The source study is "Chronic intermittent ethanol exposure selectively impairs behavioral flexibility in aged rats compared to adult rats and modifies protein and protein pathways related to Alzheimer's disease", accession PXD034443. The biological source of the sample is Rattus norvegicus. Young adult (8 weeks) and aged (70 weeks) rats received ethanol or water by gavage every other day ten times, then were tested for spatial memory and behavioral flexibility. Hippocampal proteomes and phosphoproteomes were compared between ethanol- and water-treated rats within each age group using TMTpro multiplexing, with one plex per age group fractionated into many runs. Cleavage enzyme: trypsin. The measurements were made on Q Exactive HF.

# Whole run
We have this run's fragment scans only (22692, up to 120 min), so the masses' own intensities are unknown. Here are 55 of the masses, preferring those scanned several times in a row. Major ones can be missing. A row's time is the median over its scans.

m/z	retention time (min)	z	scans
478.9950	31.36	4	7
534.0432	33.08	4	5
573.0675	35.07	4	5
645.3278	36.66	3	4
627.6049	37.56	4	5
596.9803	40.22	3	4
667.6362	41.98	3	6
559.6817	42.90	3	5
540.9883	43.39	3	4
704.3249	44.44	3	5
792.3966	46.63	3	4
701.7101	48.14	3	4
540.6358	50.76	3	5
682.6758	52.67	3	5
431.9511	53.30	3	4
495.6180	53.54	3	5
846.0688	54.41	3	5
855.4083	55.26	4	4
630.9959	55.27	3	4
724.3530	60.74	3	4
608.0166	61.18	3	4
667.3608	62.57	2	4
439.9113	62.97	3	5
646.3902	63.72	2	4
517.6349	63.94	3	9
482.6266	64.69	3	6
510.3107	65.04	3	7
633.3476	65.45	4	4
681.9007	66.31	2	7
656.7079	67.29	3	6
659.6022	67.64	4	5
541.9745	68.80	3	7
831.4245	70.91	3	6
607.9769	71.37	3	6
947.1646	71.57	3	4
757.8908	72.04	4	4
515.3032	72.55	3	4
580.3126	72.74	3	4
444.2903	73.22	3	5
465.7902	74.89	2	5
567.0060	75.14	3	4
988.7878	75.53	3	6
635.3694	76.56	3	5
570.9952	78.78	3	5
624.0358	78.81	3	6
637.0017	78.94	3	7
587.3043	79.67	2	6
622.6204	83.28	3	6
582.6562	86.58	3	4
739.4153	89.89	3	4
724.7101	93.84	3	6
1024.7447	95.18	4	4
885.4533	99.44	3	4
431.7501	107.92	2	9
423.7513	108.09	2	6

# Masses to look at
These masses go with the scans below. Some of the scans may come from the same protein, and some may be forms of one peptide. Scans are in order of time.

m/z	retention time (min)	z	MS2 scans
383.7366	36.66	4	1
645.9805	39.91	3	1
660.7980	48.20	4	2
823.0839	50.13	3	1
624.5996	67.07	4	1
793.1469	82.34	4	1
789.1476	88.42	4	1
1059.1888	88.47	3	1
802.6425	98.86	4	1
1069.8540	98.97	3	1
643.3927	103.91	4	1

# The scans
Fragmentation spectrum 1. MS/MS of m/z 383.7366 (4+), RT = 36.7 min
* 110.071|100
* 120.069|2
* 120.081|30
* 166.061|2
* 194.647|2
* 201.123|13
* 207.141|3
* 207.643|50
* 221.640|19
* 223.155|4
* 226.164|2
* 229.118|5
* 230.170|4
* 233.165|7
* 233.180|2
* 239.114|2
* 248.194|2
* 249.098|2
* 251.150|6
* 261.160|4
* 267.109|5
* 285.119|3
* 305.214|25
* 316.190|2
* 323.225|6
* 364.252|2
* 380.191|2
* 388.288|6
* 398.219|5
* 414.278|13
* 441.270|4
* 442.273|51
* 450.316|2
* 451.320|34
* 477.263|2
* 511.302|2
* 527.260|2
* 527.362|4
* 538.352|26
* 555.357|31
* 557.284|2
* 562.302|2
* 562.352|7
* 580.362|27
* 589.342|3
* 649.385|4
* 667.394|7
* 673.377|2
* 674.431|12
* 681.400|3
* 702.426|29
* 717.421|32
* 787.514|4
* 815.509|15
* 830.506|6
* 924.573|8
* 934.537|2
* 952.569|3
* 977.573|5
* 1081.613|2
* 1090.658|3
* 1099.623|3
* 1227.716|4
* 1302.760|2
Peptide: (tmtpro)-HLFLHEK(tmtpro)
Confidence: 0.99
Also possible: n/a
Annotated peaks:
y(1): 451.320
y(1)^2: 226.164
y(2): 580.362
y(3): 717.421
y(4): 830.506
y(5): 977.573
y(6): 1090.658
b(1): 442.273
b(1)^2: 221.640
b(2): 555.357
b(3): 702.426
b(4): 815.509
b(5): 952.569
b(6): 1081.613
y(2)-H2O: 562.352
a(1): 414.278
a(2): 527.362
a(3): 674.431
a(4): 787.514
a(5): 924.573
internal-LH-CO: 223.155
internal-LF-CO: 233.165
internal-HE-CO: 239.114
internal-HE-H2O: 249.098
internal-LH: 251.150
internal-LF: 261.160
internal-HE: 267.109
internal-LHE: 380.191
internal-FLH: 398.219
internal-LFLH: 511.302
internal-FLHE: 527.260
imm. H: 110.071
imm. F: 120.081
tag ion: 305.214

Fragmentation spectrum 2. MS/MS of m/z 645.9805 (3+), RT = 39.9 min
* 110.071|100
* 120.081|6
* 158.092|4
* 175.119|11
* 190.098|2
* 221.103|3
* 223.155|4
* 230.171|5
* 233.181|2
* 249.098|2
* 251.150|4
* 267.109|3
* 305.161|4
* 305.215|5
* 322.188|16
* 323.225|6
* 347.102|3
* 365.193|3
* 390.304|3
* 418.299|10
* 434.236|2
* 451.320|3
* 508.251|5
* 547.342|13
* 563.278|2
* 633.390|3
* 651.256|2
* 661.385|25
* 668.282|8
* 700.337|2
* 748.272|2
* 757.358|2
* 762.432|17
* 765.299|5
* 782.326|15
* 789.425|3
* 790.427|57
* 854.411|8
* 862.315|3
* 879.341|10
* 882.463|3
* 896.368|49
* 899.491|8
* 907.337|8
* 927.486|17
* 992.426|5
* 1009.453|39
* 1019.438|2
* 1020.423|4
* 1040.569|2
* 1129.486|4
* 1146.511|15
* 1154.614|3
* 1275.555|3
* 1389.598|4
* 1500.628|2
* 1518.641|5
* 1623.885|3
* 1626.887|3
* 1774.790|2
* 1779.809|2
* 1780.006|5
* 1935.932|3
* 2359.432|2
Peptide: (tmtpro)-LENEHLNNC(cam)GEFR
Confidence: 0.99
Also possible: n/a
Annotated peaks:
y(1): 175.119
y(2): 322.188
y(4): 508.251
y(5): 668.282
y(6): 782.326
y(7): 896.368
y(8): 1009.453
y(9): 1146.511
y(10): 1275.555
y(11): 1389.598
y(12): 1518.641
b(1): 418.299
b(2): 547.342
b(3): 661.385
b(4): 790.427
b(5): 927.486
b(6): 1040.569
b(7): 1154.614
y(1)-NH3: 158.092
y(2)-NH3: 305.161
y(5)-NH3: 651.256
y(6)-NH3: 765.299
y(7)-NH3: 879.341
y(8)-NH3: 992.426
y(9)-NH3: 1129.486
y(12)-H2O: 1500.628
a(1): 390.304
a(3): 633.390
a(4): 762.432
a(5): 899.491
prec: 1935.932
internal-HL-CO: 223.155
internal-EH-H2O: 249.098
internal-HL: 251.150
internal-EH: 267.109
internal-C(cam)GE: 347.102
internal-HLN: 365.193
imm. H: 110.071
imm. F: 120.081
tag ion: 305.215

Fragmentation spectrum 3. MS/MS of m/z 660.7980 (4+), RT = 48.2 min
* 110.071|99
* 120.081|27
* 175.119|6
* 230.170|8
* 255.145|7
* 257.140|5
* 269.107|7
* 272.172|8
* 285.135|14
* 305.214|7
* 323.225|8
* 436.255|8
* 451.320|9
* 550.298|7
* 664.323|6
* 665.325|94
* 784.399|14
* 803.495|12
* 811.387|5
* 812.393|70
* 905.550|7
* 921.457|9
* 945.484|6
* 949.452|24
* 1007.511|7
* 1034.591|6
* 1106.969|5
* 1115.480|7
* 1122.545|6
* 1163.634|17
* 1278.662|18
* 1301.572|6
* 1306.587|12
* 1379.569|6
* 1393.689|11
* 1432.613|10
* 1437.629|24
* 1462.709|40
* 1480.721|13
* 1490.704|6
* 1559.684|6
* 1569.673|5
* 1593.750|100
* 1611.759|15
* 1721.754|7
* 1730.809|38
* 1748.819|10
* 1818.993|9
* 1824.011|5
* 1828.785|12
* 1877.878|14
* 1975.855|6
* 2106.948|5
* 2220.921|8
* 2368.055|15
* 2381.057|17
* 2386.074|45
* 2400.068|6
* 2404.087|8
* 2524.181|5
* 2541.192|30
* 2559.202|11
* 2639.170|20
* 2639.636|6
Peptide: (tmtpro)-MNDFHMS(ph)DDEEK(tmtpro)NSPR
Confidence: 0.98
Also possible: n/a
Annotated peaks:
y(1): 175.119
y(2): 272.172
y(5): 905.550
y(6): 1034.591
y(7): 1163.634
y(8): 1278.662
y(9): 1393.689
y(12): 1828.785
y(13): 1975.855
b(1): 436.255
b(2): 550.298
b(3): 665.325
b(4): 812.393
b(5): 949.452
y(2)-NH3: 255.145
y(10)-H3PO4: 1462.709
y(11)-H3PO4: 1593.750
y(12)-H3PO4: 1730.809
y(13)-H3PO4: 1877.878
y(15)-H3PO4: 2106.948
b(9)-H3PO4: 1379.569
a(4): 784.399
a(5): 921.457
internal-FH-CO: 257.140
internal-HM: 269.107
internal-FH: 285.135
imm. H: 110.071
imm. F: 120.081
tag ion: 305.214

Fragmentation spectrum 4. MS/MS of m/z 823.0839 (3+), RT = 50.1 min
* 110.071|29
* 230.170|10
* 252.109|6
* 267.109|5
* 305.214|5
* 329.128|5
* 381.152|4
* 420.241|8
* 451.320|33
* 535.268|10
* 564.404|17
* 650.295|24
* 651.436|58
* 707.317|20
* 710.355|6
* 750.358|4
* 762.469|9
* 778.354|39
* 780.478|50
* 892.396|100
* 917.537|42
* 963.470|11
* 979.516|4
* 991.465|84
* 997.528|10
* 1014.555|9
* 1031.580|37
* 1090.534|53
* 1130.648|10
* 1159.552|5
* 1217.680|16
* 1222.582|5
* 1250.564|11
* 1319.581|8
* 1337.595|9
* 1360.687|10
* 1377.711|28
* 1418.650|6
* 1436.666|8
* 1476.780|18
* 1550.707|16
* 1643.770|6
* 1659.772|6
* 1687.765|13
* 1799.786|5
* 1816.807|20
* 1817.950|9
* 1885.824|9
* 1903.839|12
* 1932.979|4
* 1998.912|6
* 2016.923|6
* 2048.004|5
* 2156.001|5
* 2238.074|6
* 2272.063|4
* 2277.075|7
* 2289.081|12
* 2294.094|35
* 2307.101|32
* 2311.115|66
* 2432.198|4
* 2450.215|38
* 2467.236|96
Peptide: (tmtpro)-DDDGANVVC(cam)SVNHESLK(tmtpro)
Confidence: 0.99
Also possible: n/a
Annotated peaks:
y(1): 451.320
y(2): 564.404
y(3): 651.436
y(4): 780.478
y(5): 917.537
y(6): 1031.580
y(7): 1130.648
y(8): 1217.680
y(9): 1377.711
y(10): 1476.780
y(14): 1817.950
y(15): 1932.979
y(16): 2048.004
b(1): 420.241
b(2): 535.268
b(3): 650.295
b(4): 707.317
b(5): 778.354
b(6): 892.396
b(7): 991.465
b(8): 1090.534
b(9): 1250.564
b(10): 1337.595
b(11): 1436.666
b(12): 1550.707
b(13): 1687.765
b(14): 1816.807
b(15): 1903.839
b(16): 2016.923
y(4)-H2O: 762.469
y(6)-NH3: 1014.555
y(9)-NH3: 1360.687
b(10)-H2O: 1319.581
b(11)-H2O: 1418.650
b(14)-NH3: 1799.786
b(15)-H2O: 1885.824
b(16)-H2O: 1998.912
a(5): 750.358
a(7): 963.470
a(13): 1659.772
prec: 2467.236
internal-NH: 252.109
internal-HE: 267.109
internal-NHE: 381.152
imm. H: 110.071
tag ion: 305.214

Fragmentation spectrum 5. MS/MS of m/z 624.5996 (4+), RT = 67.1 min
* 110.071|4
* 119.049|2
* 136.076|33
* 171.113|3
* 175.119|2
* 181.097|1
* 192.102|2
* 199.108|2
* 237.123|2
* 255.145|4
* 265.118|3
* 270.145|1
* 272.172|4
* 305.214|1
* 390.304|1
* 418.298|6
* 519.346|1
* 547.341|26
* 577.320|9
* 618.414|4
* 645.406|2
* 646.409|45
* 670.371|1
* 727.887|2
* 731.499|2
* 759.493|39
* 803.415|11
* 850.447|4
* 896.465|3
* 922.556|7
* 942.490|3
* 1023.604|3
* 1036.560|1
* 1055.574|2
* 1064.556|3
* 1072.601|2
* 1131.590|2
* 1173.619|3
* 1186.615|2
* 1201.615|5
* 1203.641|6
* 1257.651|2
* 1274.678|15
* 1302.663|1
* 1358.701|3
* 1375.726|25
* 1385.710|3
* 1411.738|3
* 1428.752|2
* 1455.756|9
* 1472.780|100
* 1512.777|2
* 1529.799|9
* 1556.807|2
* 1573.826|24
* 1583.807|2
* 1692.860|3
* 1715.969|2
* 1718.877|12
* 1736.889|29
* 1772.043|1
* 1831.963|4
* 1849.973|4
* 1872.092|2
Peptide: (tmtpro)-IEVLYTPTAMIRPEPAHPR
Confidence: 0.99
Also possible: n/a
Annotated peaks:
y(1): 175.119
y(2): 272.172
y(5): 577.320
y(7): 803.415
y(9): 1072.601
y(10): 1203.641
y(11): 1274.678
y(12): 1375.726
y(13): 1472.780
y(14): 1573.826
y(15): 1736.889
y(16): 1849.973
b(1): 418.298
b(2): 547.341
b(3): 646.409
b(4): 759.493
b(5): 922.556
b(6): 1023.604
y(2)-NH3: 255.145
y(8)-NH3: 942.490
y(9)-NH3: 1055.574
y(10)-NH3: 1186.615
y(11)-NH3: 1257.651
y(12)-NH3: 1358.701
y(13)-NH3: 1455.756
y(13)-H2O^2: 727.887
y(14)-NH3: 1556.807
y(15)-H2O: 1718.877
y(16)-H2O: 1831.963
a(1): 390.304
a(2): 519.346
a(3): 618.414
a(4): 731.499
internal-TP-CO: 171.113
internal-TP-H2O: 181.097
internal-TP: 199.108
internal-YT-CO: 237.123
internal-YT: 265.118
internal-PTA: 270.145
internal-PTAMIR: 670.371
imm. H: 110.071
imm. Y: 136.076
tag ion: 305.214

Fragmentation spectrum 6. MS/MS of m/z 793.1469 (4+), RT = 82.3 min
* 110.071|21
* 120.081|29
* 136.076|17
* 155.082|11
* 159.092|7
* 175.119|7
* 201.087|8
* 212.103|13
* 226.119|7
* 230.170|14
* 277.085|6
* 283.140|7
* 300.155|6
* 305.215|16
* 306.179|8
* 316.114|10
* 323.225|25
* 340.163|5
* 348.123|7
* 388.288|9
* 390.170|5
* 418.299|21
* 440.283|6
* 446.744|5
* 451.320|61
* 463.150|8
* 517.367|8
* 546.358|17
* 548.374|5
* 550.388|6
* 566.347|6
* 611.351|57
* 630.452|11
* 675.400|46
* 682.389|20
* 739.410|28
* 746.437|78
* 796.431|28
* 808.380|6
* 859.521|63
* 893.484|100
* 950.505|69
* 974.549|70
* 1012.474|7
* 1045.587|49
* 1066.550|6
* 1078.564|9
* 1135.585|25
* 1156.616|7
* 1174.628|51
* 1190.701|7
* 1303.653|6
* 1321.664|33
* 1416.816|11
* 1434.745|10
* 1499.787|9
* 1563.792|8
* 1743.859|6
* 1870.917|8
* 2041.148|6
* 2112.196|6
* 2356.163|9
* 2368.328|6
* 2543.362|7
Peptide: (tmtpro)-LQEALDAEM(ox)LEDEAGVGGAGPGGAC(cam)K(tmtpro)
Confidence: 0.99
Also possible: n/a
Annotated peaks:
y(1): 451.320
y(2): 611.351
y(2)^2: 306.179
y(3): 682.389
y(4): 739.410
y(5): 796.431
y(6): 893.484
y(7): 950.505
y(9): 1078.564
y(10): 1135.585
b(1): 418.299
b(2): 546.358
b(3): 675.400
b(4): 746.437
b(5): 859.521
b(6): 974.549
b(7): 1045.587
b(8): 1174.628
b(9): 1321.664
b(10): 1434.745
b(11): 1563.792
b(8)-H2O: 1156.616
b(9)-H2O: 1303.653
b(11)-CH4SO: 1499.787
b(13)-CH4SO: 1743.859
internal-GP: 155.082
internal-EA: 201.087
internal-GPG: 212.103
internal-AGP: 226.119
internal-EM(ox): 277.085
internal-GAGP: 283.140
internal-ALD: 300.155
internal-DAE: 316.114
internal-AEM(ox): 348.123
internal-EM(ox)L: 390.170
internal-DAEM(ox): 463.150
tag ion: 305.215

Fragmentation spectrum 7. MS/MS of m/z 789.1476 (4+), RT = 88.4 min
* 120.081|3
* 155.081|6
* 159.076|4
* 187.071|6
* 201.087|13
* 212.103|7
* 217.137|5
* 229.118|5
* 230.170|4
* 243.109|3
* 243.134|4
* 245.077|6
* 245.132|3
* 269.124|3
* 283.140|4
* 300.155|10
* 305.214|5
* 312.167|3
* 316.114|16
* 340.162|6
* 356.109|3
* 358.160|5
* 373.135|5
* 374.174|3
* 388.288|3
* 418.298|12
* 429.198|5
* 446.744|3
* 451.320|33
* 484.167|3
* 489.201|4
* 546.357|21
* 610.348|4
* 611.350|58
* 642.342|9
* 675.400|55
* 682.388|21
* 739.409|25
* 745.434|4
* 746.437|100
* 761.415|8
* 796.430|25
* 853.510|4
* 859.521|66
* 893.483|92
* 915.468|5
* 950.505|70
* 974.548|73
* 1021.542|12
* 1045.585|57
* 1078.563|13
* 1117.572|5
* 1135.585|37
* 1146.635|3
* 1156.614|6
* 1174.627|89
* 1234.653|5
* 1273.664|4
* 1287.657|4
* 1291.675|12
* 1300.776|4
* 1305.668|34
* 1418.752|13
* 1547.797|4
Relative to scan 6, the neutral mass is about 16.00 Da lighter. The peaks in common include that scan's y(2), y(3), y(4), y(5), y(6), y(7), y(9) and y(10). Moved by the same mass: scan 6's b(9) to 1305.668, b(10) to 1418.752, b(11) to 1547.797.
Peptide: (tmtpro)-LQEALDAEMLEDEAGVGGAGPGGAC(cam)K(tmtpro)
Confidence: 0.99
Also possible: n/a
Annotated peaks:
y(1): 451.320
y(2): 611.350
y(3): 682.388
y(4): 739.409
y(5): 796.430
y(6): 893.483
y(7): 950.505
y(8): 1021.542
y(9): 1078.563
y(10): 1135.585
y(11): 1234.653
y(12): 1291.675
b(1): 418.298
b(2): 546.357
b(3): 675.400
b(4): 746.437
b(5): 859.521
b(6): 974.548
b(7): 1045.585
b(8): 1174.627
b(9): 1305.668
b(10): 1418.752
b(11): 1547.797
b(8)-H2O: 1156.614
b(9)-H2O: 1287.657
a(8): 1146.635
internal-GP: 155.081
internal-DA-CO: 159.076
internal-DA: 187.071
internal-EA: 201.087
internal-GPG: 212.103
internal-ML-CO: 217.137
internal-LD: 229.118
internal-GGAG: 243.109
internal-LE: 243.134
internal-ED: 245.077
internal-ML: 245.132
internal-GPGG: 269.124
internal-GAGP: 283.140
internal-ALD: 300.155
internal-DAE: 316.114
internal-LED: 358.160
internal-DEAG: 373.135
internal-EML: 374.174
internal-EALD: 429.198
internal-MLED: 489.201
tag ion: 305.214

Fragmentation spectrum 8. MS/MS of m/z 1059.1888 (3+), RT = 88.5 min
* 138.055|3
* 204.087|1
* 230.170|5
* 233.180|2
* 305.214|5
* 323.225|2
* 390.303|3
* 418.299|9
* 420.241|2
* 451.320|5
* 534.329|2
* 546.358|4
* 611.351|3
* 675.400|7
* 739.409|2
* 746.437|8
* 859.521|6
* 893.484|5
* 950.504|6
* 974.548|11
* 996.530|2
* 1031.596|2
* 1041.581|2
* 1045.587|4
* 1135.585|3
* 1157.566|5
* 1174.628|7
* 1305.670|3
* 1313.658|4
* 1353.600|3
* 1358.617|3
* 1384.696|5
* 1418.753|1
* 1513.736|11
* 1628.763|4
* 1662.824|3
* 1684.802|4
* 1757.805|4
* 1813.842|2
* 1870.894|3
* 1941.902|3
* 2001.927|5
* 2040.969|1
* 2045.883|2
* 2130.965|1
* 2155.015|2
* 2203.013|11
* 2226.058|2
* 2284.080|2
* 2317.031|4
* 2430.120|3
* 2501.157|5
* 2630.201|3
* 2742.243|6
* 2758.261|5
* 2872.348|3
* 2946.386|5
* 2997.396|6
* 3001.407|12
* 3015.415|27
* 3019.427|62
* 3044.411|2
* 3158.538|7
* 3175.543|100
Compared with scan 7, the neutral mass is about 21.98 Da heavier. Recurring here: scan 7's b(9), b(10), y(1), y(2), y(4), y(6), y(7) and y(10).
Peptide: (tmtpro)-LQEALDAEMLEDEAGVGGAGPGGAC(cam)K(tmtpro) plus a sodium ion in place of a proton (+21.982 Da), site not determined
Confidence: 0.90
Also possible: n/a
Annotated peaks:
y(1): 451.320
y(2): 611.351
y(4): 739.409
y(6): 893.484
y(7): 950.504
y(10): 1135.585
y(14): 1513.736
y(15): 1628.763
y(16): 1757.805
y(17): 1870.894
y(18): 2001.927
y(19): 2130.965
y(21): 2317.031
y(22): 2430.120
y(23): 2501.157
y(24): 2630.201
y(25): 2758.261
b(1): 418.299
b(2): 546.358
b(3): 675.400
b(4): 746.437
b(5): 859.521
b(6): 974.548
b(7): 1045.587
b(8): 1174.628
b(9): 1305.670
b(10): 1418.753
b(12): 1662.824
b(13): 1813.842
b(15): 1941.902
b(16): 2040.969
b(18): 2155.015
b(19): 2226.058
a(1): 390.303
prec: 3175.543
tag ion: 305.214

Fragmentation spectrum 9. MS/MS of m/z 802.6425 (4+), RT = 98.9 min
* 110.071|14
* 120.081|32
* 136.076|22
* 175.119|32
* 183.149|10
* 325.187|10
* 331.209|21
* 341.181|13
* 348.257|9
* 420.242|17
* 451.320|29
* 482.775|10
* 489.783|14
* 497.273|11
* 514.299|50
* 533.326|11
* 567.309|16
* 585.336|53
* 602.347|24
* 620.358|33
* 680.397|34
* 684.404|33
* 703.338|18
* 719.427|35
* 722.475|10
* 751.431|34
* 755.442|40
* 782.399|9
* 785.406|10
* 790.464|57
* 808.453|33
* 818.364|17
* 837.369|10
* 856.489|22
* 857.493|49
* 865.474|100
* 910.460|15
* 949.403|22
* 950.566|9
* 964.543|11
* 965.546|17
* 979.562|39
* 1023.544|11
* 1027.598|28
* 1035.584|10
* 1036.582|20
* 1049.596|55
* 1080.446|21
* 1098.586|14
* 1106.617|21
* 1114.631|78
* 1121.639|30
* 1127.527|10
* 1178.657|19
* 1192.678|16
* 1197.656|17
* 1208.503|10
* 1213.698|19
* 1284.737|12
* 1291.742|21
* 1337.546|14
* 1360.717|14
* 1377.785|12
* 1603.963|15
Peptide: (tmtpro)-DISVAPLNADDQTLLEQMMDQEDGVR
Confidence: 0.99
Also possible: n/a
Annotated peaks:
y(1): 175.119
y(3): 331.209
y(6): 703.338
y(7): 818.364
y(8): 949.403
y(9): 1080.446
y(10): 1208.503
y(11): 1337.546
b(1): 420.242
b(2): 533.326
b(3): 620.358
b(4): 719.427
b(5): 790.464
b(3)-H2O: 602.347
internal-PLN: 325.187

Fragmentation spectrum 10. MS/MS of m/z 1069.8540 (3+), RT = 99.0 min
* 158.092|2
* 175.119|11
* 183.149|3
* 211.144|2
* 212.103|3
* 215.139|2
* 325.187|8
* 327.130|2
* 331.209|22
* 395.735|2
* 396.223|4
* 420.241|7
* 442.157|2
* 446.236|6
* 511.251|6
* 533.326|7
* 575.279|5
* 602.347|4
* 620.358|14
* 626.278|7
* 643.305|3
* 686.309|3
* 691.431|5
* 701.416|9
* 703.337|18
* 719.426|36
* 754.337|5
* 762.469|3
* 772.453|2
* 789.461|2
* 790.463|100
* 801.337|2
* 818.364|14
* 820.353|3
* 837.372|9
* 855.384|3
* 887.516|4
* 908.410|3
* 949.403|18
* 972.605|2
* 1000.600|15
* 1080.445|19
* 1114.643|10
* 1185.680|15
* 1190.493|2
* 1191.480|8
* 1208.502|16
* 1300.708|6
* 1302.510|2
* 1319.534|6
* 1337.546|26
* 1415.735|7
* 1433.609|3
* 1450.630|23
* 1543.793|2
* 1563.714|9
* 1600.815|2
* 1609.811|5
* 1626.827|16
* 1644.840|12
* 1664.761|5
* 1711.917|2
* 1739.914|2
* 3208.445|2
Same neutral mass as scan 9, in a different charge state and at about the same time. Shared peaks include that scan's y(1), y(3), y(6), y(7), y(8), y(9), y(10) and y(11).
Peptide: (tmtpro)-DISVAPLNADDQTLLEQMMDQEDGVR
Confidence: 0.99
Also possible: n/a
Annotated peaks:
y(1): 175.119
y(3): 331.209
y(4): 446.236
y(5): 575.279
y(6): 703.337
y(7): 818.364
y(8): 949.403
y(9): 1080.445
y(10): 1208.502
y(11): 1337.546
y(12): 1450.630
y(13): 1563.714
y(14): 1664.761
b(1): 420.241
b(2): 533.326
b(3): 620.358
b(4): 719.426
b(5): 790.463
b(6): 887.516
b(7): 1000.600
b(8): 1114.643
b(9): 1185.680
b(10): 1300.708
b(11): 1415.735
b(12): 1543.793
b(13): 1644.840
y(1)-NH3: 158.092
y(6)-NH3: 686.309
y(7)-NH3: 801.337
y(10)-H2O: 1190.493
y(10)-NH3: 1191.480
y(11)-H2O: 1319.534
y(12)-NH3: 1433.609
b(3)-H2O: 602.347
b(4)-H2O: 701.416
b(5)-H2O: 772.453
b(13)-H2O: 1626.827
b(14)-H2O: 1739.914
a(4): 691.431
a(5): 762.469
a(7): 972.605
internal-PL-CO: 183.149
internal-PL: 211.144
internal-TL: 215.139
internal-PLN: 325.187
internal-APLN: 396.223
internal-PLNAD: 511.251
internal-PLNADD: 626.278

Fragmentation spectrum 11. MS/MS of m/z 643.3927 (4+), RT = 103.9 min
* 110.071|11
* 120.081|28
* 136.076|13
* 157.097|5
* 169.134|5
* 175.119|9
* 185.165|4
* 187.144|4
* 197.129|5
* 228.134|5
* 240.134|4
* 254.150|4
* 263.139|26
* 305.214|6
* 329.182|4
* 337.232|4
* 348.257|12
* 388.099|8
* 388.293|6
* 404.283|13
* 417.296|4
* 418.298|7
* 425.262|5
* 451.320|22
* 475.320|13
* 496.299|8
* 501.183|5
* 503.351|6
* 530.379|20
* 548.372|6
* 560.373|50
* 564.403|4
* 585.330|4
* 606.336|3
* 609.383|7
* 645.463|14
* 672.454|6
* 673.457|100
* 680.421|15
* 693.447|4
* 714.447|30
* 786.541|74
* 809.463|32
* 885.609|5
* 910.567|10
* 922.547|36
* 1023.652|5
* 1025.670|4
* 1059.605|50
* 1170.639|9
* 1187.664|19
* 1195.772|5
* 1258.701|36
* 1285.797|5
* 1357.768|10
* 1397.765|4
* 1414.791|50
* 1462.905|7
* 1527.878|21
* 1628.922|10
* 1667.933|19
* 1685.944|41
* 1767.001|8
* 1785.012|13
Peptide: (tmtpro)-VVGLLVGTLGVAQHLEALAHLR
Confidence: 0.99
Also possible: n/a
Annotated peaks:
y(1): 175.119
y(3): 425.262
y(4): 496.299
y(5): 609.383
y(6): 680.421
y(7): 809.463
y(8): 922.547
y(9): 1059.605
y(10): 1187.664
y(11): 1258.701
y(12): 1357.768
y(13): 1414.791
y(14): 1527.878
y(15): 1628.922
y(16): 1685.944
y(17): 1785.012
b(1): 404.283
b(2): 503.351
b(3): 560.373
b(4): 673.457
b(5): 786.541
b(6): 885.609
y(10)-NH3: 1170.639
y(10)-H2O^2: 585.330
y(13)-NH3: 1397.765
y(16)-H2O: 1667.933
y(17)-H2O: 1767.001
b(8)-H2O: 1025.670
b(10)-H2O: 1195.772
a(4): 645.463
internal-VG: 157.097
internal-GVA: 228.134
internal-GTLG: 329.182
imm. H: 110.071
tag ion: 305.214

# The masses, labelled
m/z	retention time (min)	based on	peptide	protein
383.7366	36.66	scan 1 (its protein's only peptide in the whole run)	(tmtpro)-HLFLHEK(tmtpro)	Mcf2l (rests on one peptide)
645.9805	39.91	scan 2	(tmtpro)-LENEHLNNC(cam)GEFR	Xpr1
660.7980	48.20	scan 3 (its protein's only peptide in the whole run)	(tmtpro)-MNDFHMS(ph)DDEEK(tmtpro)NSPR	Map9 (rests on one peptide)
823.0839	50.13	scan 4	(tmtpro)-DDDGANVVC(cam)SVNHESLK(tmtpro)	Cadm3
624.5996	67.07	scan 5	(tmtpro)-IEVLYTPTAMIRPEPAHPR	Cadm3
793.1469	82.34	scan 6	(tmtpro)-LQEALDAEM(ox)LEDEAGVGGAGPGGAC(cam)K(tmtpro)	Hnrnpul2
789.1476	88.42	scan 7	(tmtpro)-LQEALDAEMLEDEAGVGGAGPGGAC(cam)K(tmtpro)	Hnrnpul2
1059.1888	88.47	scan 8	(tmtpro)-LQEALDAEMLEDEAGVGGAGPGGAC(cam)K(tmtpro) with a sodium ion in place of a proton (+21.982 Da); the site is not settled	Hnrnpul2
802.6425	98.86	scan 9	(tmtpro)-DISVAPLNADDQTLLEQMMDQEDGVR	Xpr1
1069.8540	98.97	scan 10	(tmtpro)-DISVAPLNADDQTLLEQMMDQEDGVR	Xpr1
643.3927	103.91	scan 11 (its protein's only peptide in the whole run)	(tmtpro)-VVGLLVGTLGVAQHLEALAHLR	Dph2 (rests on one peptide)

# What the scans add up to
- Scans 2, 9 and 10: 2 peptides of Solute carrier family 53 member 1 (Xpr1, A0A8I6GL93). These scans cover residues 612-624 and 628-653 of its 733 residues.
- Scans 4 and 5: 2 peptides of Cell adhesion molecule 3 (Cadm3, Q1WIM3). These scans cover residues 199-215 and 225-243 of its 396 residues.